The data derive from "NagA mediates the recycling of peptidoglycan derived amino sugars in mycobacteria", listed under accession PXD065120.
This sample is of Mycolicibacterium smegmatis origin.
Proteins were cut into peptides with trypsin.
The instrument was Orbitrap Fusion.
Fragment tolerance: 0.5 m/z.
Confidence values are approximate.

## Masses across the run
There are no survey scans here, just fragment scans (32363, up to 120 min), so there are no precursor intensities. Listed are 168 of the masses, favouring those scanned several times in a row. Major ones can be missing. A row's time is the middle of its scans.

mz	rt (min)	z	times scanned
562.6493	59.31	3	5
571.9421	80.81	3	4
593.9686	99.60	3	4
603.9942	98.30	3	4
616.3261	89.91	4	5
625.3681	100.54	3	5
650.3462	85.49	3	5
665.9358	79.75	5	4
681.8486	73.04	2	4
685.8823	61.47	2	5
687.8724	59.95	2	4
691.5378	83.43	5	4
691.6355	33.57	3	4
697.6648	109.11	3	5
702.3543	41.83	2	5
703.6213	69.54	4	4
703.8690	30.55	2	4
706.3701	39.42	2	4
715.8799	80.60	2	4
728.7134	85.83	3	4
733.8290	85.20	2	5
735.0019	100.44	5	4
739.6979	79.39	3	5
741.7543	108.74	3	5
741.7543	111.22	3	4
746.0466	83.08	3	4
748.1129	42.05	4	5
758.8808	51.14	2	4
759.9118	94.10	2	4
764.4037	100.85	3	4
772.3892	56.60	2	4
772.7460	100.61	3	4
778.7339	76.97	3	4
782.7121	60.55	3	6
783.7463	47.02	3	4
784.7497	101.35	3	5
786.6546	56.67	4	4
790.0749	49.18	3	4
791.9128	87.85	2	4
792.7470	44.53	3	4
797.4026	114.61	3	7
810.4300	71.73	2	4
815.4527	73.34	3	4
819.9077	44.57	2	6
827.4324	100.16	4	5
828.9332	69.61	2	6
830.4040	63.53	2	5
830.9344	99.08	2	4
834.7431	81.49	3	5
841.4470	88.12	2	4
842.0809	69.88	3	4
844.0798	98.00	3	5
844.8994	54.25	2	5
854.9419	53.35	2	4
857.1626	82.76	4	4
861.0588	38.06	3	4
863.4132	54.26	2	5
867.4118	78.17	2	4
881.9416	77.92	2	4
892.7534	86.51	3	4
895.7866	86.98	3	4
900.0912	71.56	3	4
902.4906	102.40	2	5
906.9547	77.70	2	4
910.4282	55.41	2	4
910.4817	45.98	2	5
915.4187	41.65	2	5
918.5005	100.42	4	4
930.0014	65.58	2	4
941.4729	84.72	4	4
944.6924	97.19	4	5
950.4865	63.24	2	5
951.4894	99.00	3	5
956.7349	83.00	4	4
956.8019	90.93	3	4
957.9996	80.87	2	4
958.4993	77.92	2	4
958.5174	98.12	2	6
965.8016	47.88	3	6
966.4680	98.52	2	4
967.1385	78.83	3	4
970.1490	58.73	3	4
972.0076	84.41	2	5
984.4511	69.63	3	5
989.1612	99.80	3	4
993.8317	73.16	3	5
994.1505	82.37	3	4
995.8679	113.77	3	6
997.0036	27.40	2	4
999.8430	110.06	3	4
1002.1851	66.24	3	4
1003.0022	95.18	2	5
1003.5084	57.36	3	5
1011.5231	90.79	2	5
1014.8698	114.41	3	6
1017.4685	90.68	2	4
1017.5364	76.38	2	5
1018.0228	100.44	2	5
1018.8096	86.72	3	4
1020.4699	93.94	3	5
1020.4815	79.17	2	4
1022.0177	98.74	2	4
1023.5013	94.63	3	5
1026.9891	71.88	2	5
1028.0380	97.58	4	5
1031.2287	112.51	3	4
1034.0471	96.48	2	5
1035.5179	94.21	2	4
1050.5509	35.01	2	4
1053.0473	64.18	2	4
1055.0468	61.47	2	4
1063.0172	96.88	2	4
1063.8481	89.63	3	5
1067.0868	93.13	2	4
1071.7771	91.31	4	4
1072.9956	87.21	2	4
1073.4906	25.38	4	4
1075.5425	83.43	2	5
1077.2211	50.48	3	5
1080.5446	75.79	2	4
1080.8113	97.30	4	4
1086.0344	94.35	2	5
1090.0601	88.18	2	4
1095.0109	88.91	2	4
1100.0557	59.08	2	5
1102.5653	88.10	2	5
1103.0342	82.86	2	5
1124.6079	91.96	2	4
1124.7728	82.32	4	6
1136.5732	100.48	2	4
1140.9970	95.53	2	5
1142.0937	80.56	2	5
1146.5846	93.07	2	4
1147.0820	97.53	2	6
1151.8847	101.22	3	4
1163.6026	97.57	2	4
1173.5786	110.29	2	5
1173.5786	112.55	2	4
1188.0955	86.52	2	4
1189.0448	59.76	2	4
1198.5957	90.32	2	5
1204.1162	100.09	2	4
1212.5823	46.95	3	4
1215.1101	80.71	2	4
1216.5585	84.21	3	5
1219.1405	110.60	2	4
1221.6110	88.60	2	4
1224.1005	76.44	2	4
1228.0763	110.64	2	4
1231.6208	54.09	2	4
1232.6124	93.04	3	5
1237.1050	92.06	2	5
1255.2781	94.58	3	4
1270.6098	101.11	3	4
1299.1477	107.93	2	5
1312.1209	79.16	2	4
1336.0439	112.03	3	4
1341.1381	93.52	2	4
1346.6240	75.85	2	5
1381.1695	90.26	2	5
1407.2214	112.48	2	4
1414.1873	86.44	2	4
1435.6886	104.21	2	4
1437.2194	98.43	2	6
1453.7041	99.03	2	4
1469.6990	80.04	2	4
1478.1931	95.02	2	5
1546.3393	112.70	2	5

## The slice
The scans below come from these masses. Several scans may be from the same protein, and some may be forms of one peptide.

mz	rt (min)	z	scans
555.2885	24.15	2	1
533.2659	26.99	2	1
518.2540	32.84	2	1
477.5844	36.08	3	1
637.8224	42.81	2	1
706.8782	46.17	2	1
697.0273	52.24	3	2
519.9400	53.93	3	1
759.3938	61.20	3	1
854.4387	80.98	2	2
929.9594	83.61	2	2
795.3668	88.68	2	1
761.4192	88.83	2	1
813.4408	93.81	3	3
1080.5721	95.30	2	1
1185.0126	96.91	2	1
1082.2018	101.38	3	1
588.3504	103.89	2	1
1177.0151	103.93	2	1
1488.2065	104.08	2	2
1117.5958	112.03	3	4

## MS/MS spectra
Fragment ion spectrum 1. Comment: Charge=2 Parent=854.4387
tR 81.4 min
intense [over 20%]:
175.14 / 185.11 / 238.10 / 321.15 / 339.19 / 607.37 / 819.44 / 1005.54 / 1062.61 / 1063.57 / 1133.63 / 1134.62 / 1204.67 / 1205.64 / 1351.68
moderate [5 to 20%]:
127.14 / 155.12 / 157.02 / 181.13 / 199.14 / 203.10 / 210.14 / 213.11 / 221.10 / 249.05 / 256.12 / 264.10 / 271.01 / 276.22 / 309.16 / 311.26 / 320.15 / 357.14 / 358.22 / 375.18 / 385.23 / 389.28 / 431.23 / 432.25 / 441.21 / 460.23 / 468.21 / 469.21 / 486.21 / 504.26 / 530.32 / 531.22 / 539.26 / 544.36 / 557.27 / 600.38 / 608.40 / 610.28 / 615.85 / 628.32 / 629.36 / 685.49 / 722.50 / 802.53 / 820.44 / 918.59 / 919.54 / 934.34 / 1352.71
Fragment ions: 175.14 y_1+ | 276.22 y_2+ | 389.28 y_3+ | 460.23 y_4+ | 607.37 y_5+ | 722.50 y_6+ | 819.44 y_7+ | 918.59 y_8+ | 1005.54 y_9+ | 1062.61 y_10+ | 1133.63 y_11+ | 1204.67 y_12+ | 1351.68 y_13+ | 155.12 b_2+ | 256.12 b_3+ | 357.14 b_4+ | 504.26 b_5+ | 802.53 y_7-NH3+ | 238.10 b_3-H2O+ | 339.19 b_4-H2O+ | 486.21 b_5-H2O+ | 557.27 b_6-H2O+ | 628.32 b_7-H2O+ | 685.49 b_8-H2O+ | 127.14 a_2+ | 608.40 y_5+ isotope | 820.44 y_7+ isotope | 919.54 y_8+ isotope | 1063.57 y_10+ isotope | 1134.62 y_11+ isotope | 1205.64 y_12+ isotope | 1352.71 y_13+ isotope
Call: GPTTFAAGSVPDFAITR
Reliability: almost certain, 99%

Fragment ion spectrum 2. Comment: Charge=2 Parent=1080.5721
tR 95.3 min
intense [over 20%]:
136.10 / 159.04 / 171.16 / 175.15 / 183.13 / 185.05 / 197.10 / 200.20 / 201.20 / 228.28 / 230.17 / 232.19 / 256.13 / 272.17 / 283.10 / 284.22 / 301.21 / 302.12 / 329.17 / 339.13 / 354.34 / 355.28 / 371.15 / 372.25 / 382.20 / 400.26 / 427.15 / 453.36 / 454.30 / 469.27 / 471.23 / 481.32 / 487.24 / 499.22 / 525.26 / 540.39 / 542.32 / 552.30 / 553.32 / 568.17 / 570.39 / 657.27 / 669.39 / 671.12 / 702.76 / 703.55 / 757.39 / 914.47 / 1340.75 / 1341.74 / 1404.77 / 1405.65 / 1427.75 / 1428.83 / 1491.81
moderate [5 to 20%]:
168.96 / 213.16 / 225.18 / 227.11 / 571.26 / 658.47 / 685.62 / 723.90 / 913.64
Fragment ions: 175.15 y_1+ | 232.19 y_2+ | 1404.77 y_12+ | 1491.81 y_13+ | 171.16 b_2+ | 371.15 b_4+ | 499.22 b_6+ | 570.39 b_7+ | 669.39 b_8+ | 481.32 b_6-H2O+ | 552.30 b_7-H2O+ | 400.26 a_5+ | 553.32 b_7-H2O+ isotope | 571.26 b_7+ isotope | 1405.65 y_12+ isotope
Call: VAVTGAAVSPPLFESM(+15.99)ELLGR
Reliability: highly likely, 90%

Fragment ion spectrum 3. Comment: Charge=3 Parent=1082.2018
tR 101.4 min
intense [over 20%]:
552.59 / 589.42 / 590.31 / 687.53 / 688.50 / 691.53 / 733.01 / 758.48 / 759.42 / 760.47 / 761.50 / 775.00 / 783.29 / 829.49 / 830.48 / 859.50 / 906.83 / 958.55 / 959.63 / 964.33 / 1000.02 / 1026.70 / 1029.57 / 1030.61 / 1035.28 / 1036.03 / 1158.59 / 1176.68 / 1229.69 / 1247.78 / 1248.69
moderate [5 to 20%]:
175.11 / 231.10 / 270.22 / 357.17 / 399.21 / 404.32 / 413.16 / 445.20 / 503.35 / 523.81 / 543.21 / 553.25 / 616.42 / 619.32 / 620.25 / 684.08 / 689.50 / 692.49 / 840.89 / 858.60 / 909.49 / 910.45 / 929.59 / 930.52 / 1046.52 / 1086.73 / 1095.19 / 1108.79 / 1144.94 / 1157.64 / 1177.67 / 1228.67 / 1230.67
Fragment ions: 175.11 y_1+ | 404.32 y_3+ | 503.35 y_4+ | 616.42 y_5+ | 687.53 y_6+ | 758.48 y_7+ | 829.49 y_8+ | 958.55 y_9+ | 1029.57 y_10+ | 1176.68 y_11+ | 1247.78 y_12+ | 775.00 y_15++ | 270.22 b_2+ | 399.21 b_3+ | 909.49 b_7+ | 1046.52 b_8+ | 523.81 b_8++ | 552.59 b_9++ | 691.53 b_11++ | 906.83 b_15++ | 964.33 b_16++ | 1035.28 b_18++ | 1108.79 b_19++ | 1229.69 y_12-H2O+ | 959.63 y_9+ isotope | 1030.61 y_10+ isotope | 1177.67 y_11+ isotope | 1248.69 y_12+ isotope
Call: LREYFVTHGYDTTLDDAAFAEAAALVQTR
Reliability: almost certain, 99%

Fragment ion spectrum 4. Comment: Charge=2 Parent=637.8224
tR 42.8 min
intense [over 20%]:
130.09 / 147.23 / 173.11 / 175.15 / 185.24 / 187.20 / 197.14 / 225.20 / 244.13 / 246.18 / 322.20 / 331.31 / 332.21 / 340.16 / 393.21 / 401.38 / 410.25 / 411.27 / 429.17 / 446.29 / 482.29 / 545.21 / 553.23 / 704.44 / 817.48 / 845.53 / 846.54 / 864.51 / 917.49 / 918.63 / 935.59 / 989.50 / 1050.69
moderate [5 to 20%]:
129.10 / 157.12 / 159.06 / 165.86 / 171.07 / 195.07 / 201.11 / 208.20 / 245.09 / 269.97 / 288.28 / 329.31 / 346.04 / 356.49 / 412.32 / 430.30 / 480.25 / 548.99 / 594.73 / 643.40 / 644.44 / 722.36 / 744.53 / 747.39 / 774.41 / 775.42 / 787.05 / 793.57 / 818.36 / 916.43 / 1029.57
Fragment ions: 147.23 y_1+ | 246.18 y_2+ | 480.25 y_4+ | 722.36 y_6+ | 793.57 y_7+ | 864.51 y_8+ | 935.59 y_9+ | 1050.69 y_10+ | 225.20 b_2+ | 340.16 b_3+ | 411.27 b_4+ | 482.29 b_5+ | 553.23 b_6+ | 1029.57 b_10+ | 704.44 y_6-H2O+ | 322.20 b_3-H2O+ | 197.14 a_2+ | 393.21 b_4-H2O+ or y_3+ | 412.32 b_4+ isotope
Call: SHDAAALESFVK
Reliability: almost certain, 99%

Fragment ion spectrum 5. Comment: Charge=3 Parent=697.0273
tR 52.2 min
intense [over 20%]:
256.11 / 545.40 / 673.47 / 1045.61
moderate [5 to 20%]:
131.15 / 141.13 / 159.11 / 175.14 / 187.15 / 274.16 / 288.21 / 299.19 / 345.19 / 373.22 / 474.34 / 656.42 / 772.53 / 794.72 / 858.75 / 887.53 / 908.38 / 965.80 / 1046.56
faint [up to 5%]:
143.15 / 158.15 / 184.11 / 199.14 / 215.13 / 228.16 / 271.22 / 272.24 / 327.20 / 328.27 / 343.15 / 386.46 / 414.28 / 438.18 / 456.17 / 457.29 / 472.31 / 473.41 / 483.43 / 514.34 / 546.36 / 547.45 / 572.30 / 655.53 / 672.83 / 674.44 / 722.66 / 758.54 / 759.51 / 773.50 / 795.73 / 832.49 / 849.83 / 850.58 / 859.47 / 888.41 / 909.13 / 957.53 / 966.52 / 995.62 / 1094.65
Fragment ions: no assignments
Call: unknown

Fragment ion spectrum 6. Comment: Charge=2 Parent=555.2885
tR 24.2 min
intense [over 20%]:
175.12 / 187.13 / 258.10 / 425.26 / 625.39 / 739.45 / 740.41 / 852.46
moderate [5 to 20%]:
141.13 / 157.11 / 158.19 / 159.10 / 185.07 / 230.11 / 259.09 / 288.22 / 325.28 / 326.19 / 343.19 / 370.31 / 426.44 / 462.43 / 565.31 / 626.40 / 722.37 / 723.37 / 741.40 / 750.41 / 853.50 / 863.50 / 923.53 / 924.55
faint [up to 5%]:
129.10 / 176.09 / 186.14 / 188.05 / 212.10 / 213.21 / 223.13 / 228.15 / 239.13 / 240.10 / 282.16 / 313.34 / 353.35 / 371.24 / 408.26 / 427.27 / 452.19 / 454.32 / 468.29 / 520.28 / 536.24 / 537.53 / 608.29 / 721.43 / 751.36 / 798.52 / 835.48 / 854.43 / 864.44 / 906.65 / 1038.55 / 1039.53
Fragment ions: 175.12 y_1+ | 288.22 y_2+ | 425.26 y_3+ | 625.39 y_5+ | 313.34 y_5++ | 739.45 y_6+ | 370.31 y_6++ | 852.46 y_7+ | 923.53 y_8+ | 462.43 y_8++ | 1038.55 y_9+ | 187.13 b_2+ | 258.10 b_3+ | 371.24 b_4+ | 157.11 y_1-H2O+ | 408.26 y_3-NH3+ | 536.24 y_4-H2O+ | 608.29 y_5-NH3+ | 721.43 y_6-H2O+ | 722.37 y_6-NH3+ | 835.48 y_7-NH3+ | 240.10 b_3-H2O+ | 159.10 a_2+ | 230.11 a_3+ | 343.19 a_4+ | 626.40 y_5+ isotope | 723.37 y_6-NH3+ isotope | 740.41 y_6+ isotope | 853.50 y_7+ isotope | 924.55 y_8+ isotope
Call: ADAINAEHIR
Reliability: almost certain, 99%

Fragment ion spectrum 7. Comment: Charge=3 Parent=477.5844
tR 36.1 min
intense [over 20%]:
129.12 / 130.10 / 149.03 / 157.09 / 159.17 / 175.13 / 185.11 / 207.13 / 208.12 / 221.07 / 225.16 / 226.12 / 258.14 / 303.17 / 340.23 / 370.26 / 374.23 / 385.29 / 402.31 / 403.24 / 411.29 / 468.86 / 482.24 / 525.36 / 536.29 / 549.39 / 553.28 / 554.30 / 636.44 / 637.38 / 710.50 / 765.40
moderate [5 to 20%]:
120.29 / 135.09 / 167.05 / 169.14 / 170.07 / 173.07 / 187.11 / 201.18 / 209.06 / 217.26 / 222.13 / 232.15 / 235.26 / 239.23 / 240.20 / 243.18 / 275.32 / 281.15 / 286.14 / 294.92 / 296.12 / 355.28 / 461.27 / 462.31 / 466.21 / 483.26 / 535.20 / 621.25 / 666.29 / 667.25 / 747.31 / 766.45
Against scan 4, the neutral mass is about 156.10 Da heavier. Recurring here: scan 4's b_2+, b_3+, b_4+, b_5+ and b_6+. Shifted by that mass: that scan's y_1+ to 303.17 (y_2+ here), y_2+ to 402.31 (y_3+ here), y_4+ to 636.44 (y_5+ here).
Fragment ions: 175.13 y_1+ | 303.17 y_2+ | 402.31 y_3+ | 549.39 y_4+ | 275.32 y_4++ | 636.44 y_5+ | 765.40 y_6+ | 225.16 b_2+ | 340.23 b_3+ | 411.29 b_4+ | 482.24 b_5+ | 553.28 b_6+ | 666.29 b_7+ | 385.29 y_3-NH3+ | 207.13 b_2-H2O+ | 483.26 b_5+ isotope | 554.30 b_6+ isotope | 637.38 y_5+ isotope | 766.45 y_6+ isotope
Call: SHDAAALESFVKR
Reliability: almost certain, 99%

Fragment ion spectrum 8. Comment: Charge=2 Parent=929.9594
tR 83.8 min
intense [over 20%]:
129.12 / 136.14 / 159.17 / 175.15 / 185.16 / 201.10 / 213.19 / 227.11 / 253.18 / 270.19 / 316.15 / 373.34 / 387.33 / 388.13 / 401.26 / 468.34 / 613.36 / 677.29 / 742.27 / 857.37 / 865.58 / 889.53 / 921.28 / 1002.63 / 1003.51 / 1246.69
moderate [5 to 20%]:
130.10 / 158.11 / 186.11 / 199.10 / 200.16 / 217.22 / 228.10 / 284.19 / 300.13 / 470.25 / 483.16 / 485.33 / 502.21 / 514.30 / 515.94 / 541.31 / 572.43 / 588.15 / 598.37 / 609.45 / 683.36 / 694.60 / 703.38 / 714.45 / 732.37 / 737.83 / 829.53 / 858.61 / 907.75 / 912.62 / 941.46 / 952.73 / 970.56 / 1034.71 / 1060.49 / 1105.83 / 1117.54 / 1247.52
Fragment ions: 175.15 y_1+ | 387.33 y_3+ | 889.53 y_7+ | 1002.63 y_8+ | 1117.54 y_9+ | 1246.69 y_10+ | 270.19 b_2+ | 401.26 b_3+ | 613.36 b_5+ | 742.27 b_6+ | 857.37 b_7+ | 970.56 b_8+ | 158.11 y_1-NH3+ | 485.33 y_4-NH3+ | 598.37 y_5-H2O+ | 253.18 b_2-NH3+ | 373.34 a_3+ | 470.25 a_4+ | 714.45 a_6+ | 502.21 y_4+ or y_8++ | 921.28 parent-H2O++ | 159.17 W immonium | 1003.51 y_8+ isotope | 1247.52 y_10+ isotope
Call: LRMPDEDLSWNDLVR
Reliability: almost certain, 99%

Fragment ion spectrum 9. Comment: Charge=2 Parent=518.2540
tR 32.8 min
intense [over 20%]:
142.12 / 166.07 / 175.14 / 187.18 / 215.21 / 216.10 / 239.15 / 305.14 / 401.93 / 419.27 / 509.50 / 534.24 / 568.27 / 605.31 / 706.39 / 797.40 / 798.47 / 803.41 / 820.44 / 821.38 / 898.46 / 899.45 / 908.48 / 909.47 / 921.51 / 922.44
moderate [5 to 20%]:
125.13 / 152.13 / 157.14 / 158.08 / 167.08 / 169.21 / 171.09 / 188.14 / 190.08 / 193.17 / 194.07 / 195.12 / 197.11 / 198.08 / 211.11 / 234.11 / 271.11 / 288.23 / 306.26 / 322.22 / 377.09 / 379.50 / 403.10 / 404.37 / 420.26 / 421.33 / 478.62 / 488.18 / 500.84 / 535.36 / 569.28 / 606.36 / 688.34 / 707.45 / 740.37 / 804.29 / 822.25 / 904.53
Fragment ions: 175.14 y_1+ | 322.22 y_2+ | 568.27 y_4+ | 740.37 y_6+ | 797.40 y_7+ | 898.46 y_8+ | 239.15 b_2+ | 157.14 y_1-H2O+ | 158.08 y_1-NH3+ | 305.14 y_2-NH3+ | 211.11 a_2+ | 509.50 parent-H2O++ | 569.28 y_4+ isotope | 798.47 y_7+ isotope | 899.45 y_8+ isotope
Call: HTGGDFVFR
Reliability: almost certain, 99%

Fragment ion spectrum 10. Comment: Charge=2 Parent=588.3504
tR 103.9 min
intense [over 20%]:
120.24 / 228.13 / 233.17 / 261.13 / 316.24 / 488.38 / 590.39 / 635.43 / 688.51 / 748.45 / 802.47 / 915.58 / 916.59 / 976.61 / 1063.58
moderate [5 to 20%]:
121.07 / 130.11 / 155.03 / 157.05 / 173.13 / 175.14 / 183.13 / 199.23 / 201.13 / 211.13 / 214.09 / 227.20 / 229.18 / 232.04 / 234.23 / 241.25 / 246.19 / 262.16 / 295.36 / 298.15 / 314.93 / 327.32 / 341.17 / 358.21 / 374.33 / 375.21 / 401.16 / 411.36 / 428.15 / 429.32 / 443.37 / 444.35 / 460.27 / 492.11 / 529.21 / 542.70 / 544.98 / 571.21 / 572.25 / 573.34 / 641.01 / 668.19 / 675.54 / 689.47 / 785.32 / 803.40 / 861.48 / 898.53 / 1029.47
Fragment ions: 175.14 y_1+ | 232.04 y_2+ | 295.36 y_5++ | 688.51 y_6+ | 802.47 y_7+ | 915.58 y_8+ | 261.13 b_2+ | 374.33 b_3+ | 488.38 b_4+ | 157.05 y_1-H2O+ | 214.09 y_2-H2O+ | 898.53 y_8-NH3+ | 233.17 a_2+ | 460.27 a_4+ | 689.47 y_6+ isotope | 803.40 y_7+ isotope | 916.59 y_8+ isotope
Call: FLLNVPLFGR
Reliability: almost certain, 99%

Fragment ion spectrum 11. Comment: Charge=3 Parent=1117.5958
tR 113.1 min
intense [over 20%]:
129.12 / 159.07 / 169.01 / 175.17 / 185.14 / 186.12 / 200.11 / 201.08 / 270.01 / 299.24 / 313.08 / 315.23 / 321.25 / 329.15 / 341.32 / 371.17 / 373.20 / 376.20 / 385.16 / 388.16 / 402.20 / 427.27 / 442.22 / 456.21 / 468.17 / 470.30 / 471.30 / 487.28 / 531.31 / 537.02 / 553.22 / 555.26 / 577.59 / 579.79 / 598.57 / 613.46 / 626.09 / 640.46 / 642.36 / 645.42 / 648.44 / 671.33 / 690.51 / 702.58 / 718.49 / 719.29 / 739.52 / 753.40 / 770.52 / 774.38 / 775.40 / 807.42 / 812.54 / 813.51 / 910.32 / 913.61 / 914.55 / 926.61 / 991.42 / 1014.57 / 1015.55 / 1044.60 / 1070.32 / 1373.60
Fragment ions: 402.20 y_4+ | 531.31 y_5+ | 812.54 y_8+ | 913.61 y_9+ | 1014.57 y_10+ | 371.17 b_3+ | 468.17 b_4+ | 299.24 b_5++ | 577.59 b_11++ | 648.44 b_13++ | 129.12 y_1-H2O+ | 159.07 W immonium
Call: ELKPESAAVLDAALSALEAVGDWTTPAIEAALK
Reliability: highly likely, 90%

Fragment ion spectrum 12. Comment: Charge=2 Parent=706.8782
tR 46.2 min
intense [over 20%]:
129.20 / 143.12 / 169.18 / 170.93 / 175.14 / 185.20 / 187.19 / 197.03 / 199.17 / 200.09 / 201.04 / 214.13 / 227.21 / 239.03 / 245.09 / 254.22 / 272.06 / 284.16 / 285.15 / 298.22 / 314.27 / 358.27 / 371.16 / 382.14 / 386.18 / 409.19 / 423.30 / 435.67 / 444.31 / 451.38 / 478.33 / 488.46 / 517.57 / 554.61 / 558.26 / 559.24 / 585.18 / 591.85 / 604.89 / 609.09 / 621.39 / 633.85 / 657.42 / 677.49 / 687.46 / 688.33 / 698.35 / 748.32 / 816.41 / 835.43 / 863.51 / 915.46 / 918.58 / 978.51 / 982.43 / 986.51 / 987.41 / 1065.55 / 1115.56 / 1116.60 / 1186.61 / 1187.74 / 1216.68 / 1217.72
Fragment ions: 175.14 y_1+ | 488.46 y_5+ | 687.46 y_7+ | 816.41 y_8+ | 915.46 y_9+ | 986.51 y_10+ | 1115.56 y_11+ | 558.26 y_11++ | 1186.61 y_12+ | 227.21 b_2+ | 298.22 b_3+ | 214.13 y_2-H2O+ | 199.17 a_2+ | 409.19 b_4-H2O+ or y_8++ | 688.33 y_7+ isotope | 987.41 y_10+ isotope | 1116.60 y_11+ isotope | 1187.74 y_12+ isotope
Call: LLAEAVEQAQAGGR
Reliability: almost certain, 99%

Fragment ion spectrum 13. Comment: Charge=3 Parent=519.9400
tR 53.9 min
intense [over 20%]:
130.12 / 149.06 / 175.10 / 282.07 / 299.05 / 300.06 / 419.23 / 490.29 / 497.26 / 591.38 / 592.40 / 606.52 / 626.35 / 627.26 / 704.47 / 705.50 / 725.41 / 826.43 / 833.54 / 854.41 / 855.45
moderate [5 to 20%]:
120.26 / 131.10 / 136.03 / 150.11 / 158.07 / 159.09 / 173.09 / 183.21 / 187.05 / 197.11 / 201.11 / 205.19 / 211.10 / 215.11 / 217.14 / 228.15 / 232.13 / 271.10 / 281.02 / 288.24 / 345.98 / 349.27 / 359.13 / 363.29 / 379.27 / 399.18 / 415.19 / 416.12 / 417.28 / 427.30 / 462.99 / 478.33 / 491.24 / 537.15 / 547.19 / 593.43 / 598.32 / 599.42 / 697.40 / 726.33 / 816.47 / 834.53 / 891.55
Fragment ions: 175.10 y_1+ | 288.24 y_2+ | 419.23 y_3+ | 490.29 y_4+ | 591.38 y_5+ | 704.47 y_6+ | 833.54 y_7+ | 228.15 b_2+ | 497.26 b_5+ | 626.35 b_6+ | 725.41 b_7+ | 363.29 b_7++ | 854.41 b_8+ | 158.07 y_1-NH3+ | 816.47 y_7-NH3+ | 211.10 b_2-NH3+ | 598.32 a_6+ | 491.24 y_4+ isotope | 592.40 y_5+ isotope | 627.26 b_6+ isotope | 705.50 y_6+ isotope | 726.33 b_7+ isotope | 834.53 y_7+ isotope | 855.45 b_8+ isotope
Call: ARPGDEVEITAMIR
Reliability: almost certain, 99%

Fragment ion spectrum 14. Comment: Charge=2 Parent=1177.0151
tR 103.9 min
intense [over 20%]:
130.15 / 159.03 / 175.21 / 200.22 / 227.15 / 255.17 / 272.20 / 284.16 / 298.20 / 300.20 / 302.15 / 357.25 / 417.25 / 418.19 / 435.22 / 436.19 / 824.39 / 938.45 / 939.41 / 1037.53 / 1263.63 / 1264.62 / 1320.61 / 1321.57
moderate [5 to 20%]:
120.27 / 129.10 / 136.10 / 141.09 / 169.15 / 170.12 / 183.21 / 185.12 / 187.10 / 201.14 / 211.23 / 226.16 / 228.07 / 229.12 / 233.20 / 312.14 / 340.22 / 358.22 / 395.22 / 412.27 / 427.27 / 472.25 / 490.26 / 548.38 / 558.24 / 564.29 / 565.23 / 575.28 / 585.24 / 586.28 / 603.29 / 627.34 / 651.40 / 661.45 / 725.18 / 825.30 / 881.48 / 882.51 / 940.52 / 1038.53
Fragment ions: 175.21 y_1+ | 435.22 y_3+ | 564.29 y_4+ | 824.39 y_6+ | 881.48 y_7+ | 938.45 y_8+ | 1037.53 y_9+ | 1263.63 y_11+ | 1320.61 y_12+ | 300.20 b_2+ | 357.25 b_3+ | 603.29 b_5+ | 417.25 y_3-H2O+ | 418.19 y_3-NH3+ | 585.24 b_5-H2O+ | 272.20 a_2+ | 575.28 a_5+ | 136.10 Y immonium | 436.19 y_3+ isotope | 939.41 y_8+ isotope | 1038.53 y_9+ isotope | 1264.62 y_11+ isotope | 1321.57 y_12+ isotope
Call: WLGMDWDEGPEVGGPYEPYR
Reliability: almost certain, 99%

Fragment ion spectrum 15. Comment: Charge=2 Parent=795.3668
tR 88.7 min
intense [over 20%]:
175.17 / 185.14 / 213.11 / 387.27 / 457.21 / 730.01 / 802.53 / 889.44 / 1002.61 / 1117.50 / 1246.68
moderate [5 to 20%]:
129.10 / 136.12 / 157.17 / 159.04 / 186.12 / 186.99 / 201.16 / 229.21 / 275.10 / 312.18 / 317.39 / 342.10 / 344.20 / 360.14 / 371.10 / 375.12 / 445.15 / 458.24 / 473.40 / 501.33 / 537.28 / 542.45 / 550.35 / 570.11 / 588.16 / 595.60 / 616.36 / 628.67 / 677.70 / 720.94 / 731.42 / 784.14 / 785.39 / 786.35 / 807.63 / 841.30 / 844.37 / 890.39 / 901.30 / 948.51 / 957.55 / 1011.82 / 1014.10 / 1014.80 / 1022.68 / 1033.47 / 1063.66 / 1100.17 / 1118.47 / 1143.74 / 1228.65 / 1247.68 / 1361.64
Against scan 8, this peptide measures about 269.19 Da lighter. The peaks in common include scan 8's y_1+, y_3+, y_7+, y_8+, y_9+ and y_10+. Moved by the same mass: scan 8's b_5+ to 344.20 (b_3+ here), b_7+ to 588.16 (b_5+ here).
Fragment ions: 175.17 y_1+ | 387.27 y_3+ | 616.36 y_5+ | 802.53 y_6+ | 889.44 y_7+ | 1002.61 y_8+ | 1117.50 y_9+ | 1246.68 y_10+ | 1361.64 y_11+ | 730.01 y_12++ | 229.21 b_2+ | 344.20 b_3+ | 588.16 b_5+ | 157.17 y_1-H2O+ | 1228.65 y_10-H2O+ | 570.11 b_5-H2O+ | 201.16 a_2+ | 445.15 a_4+ | 786.35 parent-H2O++ | 159.04 W immonium | 890.39 y_7+ isotope | 1118.47 y_9+ isotope | 1247.68 y_10+ isotope
Call: MPDEDLSWNDLVR
Reliability: almost certain, 99%

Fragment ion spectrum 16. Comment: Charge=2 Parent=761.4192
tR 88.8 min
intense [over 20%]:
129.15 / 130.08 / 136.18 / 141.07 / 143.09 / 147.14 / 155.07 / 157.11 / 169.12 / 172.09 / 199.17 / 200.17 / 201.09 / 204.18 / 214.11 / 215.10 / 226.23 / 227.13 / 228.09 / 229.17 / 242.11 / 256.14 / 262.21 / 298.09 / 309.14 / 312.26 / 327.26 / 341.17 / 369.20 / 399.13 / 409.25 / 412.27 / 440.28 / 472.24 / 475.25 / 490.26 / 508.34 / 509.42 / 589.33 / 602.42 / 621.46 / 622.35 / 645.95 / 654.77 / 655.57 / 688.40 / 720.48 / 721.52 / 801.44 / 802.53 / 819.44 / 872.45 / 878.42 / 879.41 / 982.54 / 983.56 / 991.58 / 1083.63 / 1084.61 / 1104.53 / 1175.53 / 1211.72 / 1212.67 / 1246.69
Fragment ions: 147.14 y_1+ | 262.21 y_2+ | 409.25 y_3+ | 508.34 y_4+ | 621.46 y_5+ | 720.48 y_6+ | 819.44 y_7+ | 982.54 y_8+ | 1083.63 y_9+ | 1211.72 y_11+ | 654.77 y_12++ | 143.09 b_2+ | 214.11 b_3+ | 802.53 b_9+ | 129.15 y_1-H2O+ | 490.26 y_4-H2O+ | 801.44 y_7-H2O+ | 136.18 Y immonium | 1084.61 y_9+ isotope | 1212.67 y_11+ isotope
Call: AAAPGATYVVLVFDK
Reliability: almost certain, 99%

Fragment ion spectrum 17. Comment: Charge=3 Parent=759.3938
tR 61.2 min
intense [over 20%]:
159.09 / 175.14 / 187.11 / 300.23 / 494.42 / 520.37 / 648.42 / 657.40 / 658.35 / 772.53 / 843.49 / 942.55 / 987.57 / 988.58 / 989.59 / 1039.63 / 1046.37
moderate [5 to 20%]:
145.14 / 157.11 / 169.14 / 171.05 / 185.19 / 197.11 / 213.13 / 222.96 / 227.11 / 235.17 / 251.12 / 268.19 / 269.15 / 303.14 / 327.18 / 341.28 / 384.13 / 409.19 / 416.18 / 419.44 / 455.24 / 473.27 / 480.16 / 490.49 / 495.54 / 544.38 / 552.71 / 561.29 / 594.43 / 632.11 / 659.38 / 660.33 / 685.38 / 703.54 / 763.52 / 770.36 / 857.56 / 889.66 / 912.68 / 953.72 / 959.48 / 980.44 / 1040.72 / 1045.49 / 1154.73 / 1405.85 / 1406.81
Fragment ions: 175.14 y_1+ | 561.29 y_5+ | 648.42 y_6+ | 987.57 y_9+ | 494.42 y_9++ | 1405.85 y_13+ | 703.54 y_13++ | 953.72 y_17++ | 1045.49 y_19++ | 187.11 b_2+ | 300.23 b_3+ | 157.11 y_1-H2O+ | 473.27 y_4-NH3+ | 169.14 b_2-H2O+ | 159.09 a_2+ | 843.49 a_8+ | 544.38 b_10-H2O++ or y_5-NH3+ | 988.58 y_9+ isotope | 1406.81 y_13+ isotope
Call: SVLAEYAHPHALPELSAVSER
Reliability: highly likely, 90%

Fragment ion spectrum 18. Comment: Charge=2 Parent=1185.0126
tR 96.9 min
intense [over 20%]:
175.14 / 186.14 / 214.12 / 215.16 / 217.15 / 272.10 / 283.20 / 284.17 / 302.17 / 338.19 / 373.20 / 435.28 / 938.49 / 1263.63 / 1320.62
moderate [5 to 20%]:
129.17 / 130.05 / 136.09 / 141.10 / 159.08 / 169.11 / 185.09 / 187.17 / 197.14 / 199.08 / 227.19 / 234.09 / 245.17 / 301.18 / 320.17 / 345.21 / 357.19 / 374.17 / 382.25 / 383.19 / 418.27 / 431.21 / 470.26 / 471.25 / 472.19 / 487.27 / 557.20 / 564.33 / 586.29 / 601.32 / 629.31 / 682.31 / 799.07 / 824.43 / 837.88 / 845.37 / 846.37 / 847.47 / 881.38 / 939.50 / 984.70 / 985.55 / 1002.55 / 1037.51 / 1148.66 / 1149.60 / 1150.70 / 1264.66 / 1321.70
Against scan 14, this peptide measures about 15.99 Da heavier. Shared peaks include that scan's y_3+, y_4+, y_6+, y_7+, y_8+, y_9+, y_11+ and y_12+.
Fragment ions: 175.14 y_1+ | 338.19 y_2+ | 435.28 y_3+ | 564.33 y_4+ | 824.43 y_6+ | 881.38 y_7+ | 938.49 y_8+ | 1037.51 y_9+ | 1263.63 y_11+ | 1320.62 y_12+ | 357.19 b_3+ | 320.17 y_2-H2O+ | 418.27 y_3-NH3+ | 601.32 b_5-H2O+ | 136.09 Y immonium | 939.50 y_8+ isotope | 1264.66 y_11+ isotope | 1321.70 y_12+ isotope
Call: WLGM(+15.99)DWDEGPEVGGPYEPYR
Reliability: almost certain, 98%

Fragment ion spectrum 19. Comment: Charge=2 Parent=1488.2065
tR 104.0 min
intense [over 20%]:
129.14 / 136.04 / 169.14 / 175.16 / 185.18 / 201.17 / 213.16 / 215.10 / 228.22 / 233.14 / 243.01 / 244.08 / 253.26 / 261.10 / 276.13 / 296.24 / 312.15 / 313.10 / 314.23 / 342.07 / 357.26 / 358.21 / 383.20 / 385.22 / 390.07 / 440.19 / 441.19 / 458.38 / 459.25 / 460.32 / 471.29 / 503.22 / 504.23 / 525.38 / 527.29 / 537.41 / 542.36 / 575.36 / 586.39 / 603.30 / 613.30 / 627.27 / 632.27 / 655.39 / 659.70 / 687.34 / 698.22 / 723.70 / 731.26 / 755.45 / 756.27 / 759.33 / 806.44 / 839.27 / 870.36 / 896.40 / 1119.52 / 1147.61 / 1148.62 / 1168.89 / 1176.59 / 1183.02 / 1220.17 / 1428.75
Against scan 3, the neutral mass is about 269.19 Da lighter. The peaks in common include scan 3's y_1+, y_4+, y_6+ and y_11+.
Fragment ions: 175.16 y_1+ | 276.13 y_2+ | 503.22 y_4+ | 687.34 y_6+ | 1176.59 y_11+ | 440.19 b_3+ | 759.33 b_6-H2O+ | 136.04 Y immonium
Call: EYFVTHGYDTTLDDAAFAEAAALVQTR
Reliability: highly likely, 90%

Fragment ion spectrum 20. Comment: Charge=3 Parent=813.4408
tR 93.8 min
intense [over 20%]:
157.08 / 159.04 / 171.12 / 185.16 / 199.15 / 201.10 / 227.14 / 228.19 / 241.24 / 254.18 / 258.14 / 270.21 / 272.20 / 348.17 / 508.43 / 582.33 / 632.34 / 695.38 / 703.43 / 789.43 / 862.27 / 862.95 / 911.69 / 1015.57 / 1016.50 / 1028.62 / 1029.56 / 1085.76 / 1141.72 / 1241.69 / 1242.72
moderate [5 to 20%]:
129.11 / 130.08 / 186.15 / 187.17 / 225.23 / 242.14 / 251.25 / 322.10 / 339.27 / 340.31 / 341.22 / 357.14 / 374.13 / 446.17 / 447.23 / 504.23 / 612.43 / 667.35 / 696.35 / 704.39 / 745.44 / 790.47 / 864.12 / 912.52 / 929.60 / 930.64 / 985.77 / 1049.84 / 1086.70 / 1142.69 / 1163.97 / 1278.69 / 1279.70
Fragment ions: 446.17 y_4+ | 632.34 y_6+ | 745.44 y_7+ | 1028.62 y_10+ | 1141.72 y_11+ | 1278.69 y_12+ | 862.27 y_16++ | 911.69 y_17++ | 1049.84 y_19++ | 171.12 b_2+ | 270.21 b_3+ | 341.22 b_4+ | 129.11 y_1-H2O+ | 1279.70 b_12-H2O+ | 1029.56 y_10+ isotope | 1142.69 y_11+ isotope
Call: IGVAEFVPEFAHLPSVLGEGNKK
Reliability: almost certain, 99%

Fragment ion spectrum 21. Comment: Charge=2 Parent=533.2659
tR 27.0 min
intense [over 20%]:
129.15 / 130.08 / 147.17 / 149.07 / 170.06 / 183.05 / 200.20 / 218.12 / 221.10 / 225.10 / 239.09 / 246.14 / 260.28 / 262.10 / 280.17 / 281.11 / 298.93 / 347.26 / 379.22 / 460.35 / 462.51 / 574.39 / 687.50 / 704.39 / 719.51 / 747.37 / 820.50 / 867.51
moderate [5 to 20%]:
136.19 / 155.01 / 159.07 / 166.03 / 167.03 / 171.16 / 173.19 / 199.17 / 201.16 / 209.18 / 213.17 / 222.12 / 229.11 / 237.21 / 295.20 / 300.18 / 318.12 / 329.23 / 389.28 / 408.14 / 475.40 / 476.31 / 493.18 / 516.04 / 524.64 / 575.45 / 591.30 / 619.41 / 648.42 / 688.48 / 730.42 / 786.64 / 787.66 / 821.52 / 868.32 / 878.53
Fragment ions: 147.17 y_1+ | 260.28 y_2+ | 476.31 y_4+ | 648.42 y_6+ | 719.51 y_7+ | 820.50 y_8+ | 246.14 b_2+ | 347.26 b_3+ | 129.15 y_1-H2O+ | 229.11 b_2-NH3+ | 329.23 b_3-H2O+ | 218.12 a_2+ | 821.52 y_8+ isotope
Call: NMTAATTDIK
Reliability: almost certain, 99%

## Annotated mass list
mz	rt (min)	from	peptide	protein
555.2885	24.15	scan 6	ADAINAEHIR	gltX
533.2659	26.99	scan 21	NMTAATTDIK	Steroid Delta-isomerase (I7GF19)
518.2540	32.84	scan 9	HTGGDFVFR	gltX
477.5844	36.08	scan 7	SHDAAALESFVKR	Steroid Delta-isomerase (I7GF19)
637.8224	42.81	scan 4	SHDAAALESFVK	Steroid Delta-isomerase (I7GF19)
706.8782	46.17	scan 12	LLAEAVEQAQAGGR	mbtB
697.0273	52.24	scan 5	no label	-
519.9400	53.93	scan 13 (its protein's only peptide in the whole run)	ARPGDEVEITAMIR	GCN5-related N-acetyltransferase (I7F9Z2) (rests on one peptide)
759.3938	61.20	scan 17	SVLAEYAHPHALPELSAVSER	ATP-binding protein (I7FAX8)
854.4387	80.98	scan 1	GPTTFAAGSVPDFAITR	gltX
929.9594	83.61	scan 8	LRMPDEDLSWNDLVR	gltX
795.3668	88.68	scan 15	MPDEDLSWNDLVR	gltX
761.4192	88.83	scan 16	AAAPGATYVVLVFDK	Thiopurine S-methyltransferase (Tpmt) superfamily protein (A0QVD8)
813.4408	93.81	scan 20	IGVAEFVPEFAHLPSVLGEGNKK	gltX
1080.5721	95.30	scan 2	VAVTGAAVSPPLFESM(+15.99)ELLGR	gltX
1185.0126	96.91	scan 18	WLGM(+15.99)DWDEGPEVGGPYEPYR	gltX
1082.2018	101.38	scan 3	LREYFVTHGYDTTLDDAAFAEAAALVQTR	gltX
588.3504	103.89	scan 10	FLLNVPLFGR	mbtB
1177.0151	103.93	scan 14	WLGMDWDEGPEVGGPYEPYR	gltX
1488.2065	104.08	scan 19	EYFVTHGYDTTLDDAAFAEAAALVQTR	gltX
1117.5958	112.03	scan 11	ELKPESAAVLDAALSALEAVGDWTTPAIEAALK	gltX

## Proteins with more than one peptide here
- Scans 1, 2, 3, 6, 8, 9, 11, 14, 15, 18, 19 and 20: 11 peptides of Glutamate--tRNA ligase (gltX, A0QUY7). These scans cover residues 35-43, 66-85, 157-188, 234-256, 323-332, 343-371, 400-432 and 452-472 of its 486 residues.
- Scans 4, 7 and 21: 3 peptides of Steroid Delta-isomerase (MSMEI_5120, I7GF19). These scans cover residues 2-14 and 59-68 of its 124 residues.
- Scans 10 and 12: 2 peptides of Phenyloxazoline synthase MbtB (mbtB, I7G5F3). These scans cover residues 360-369 and 1041-1054 of its 1169 residues.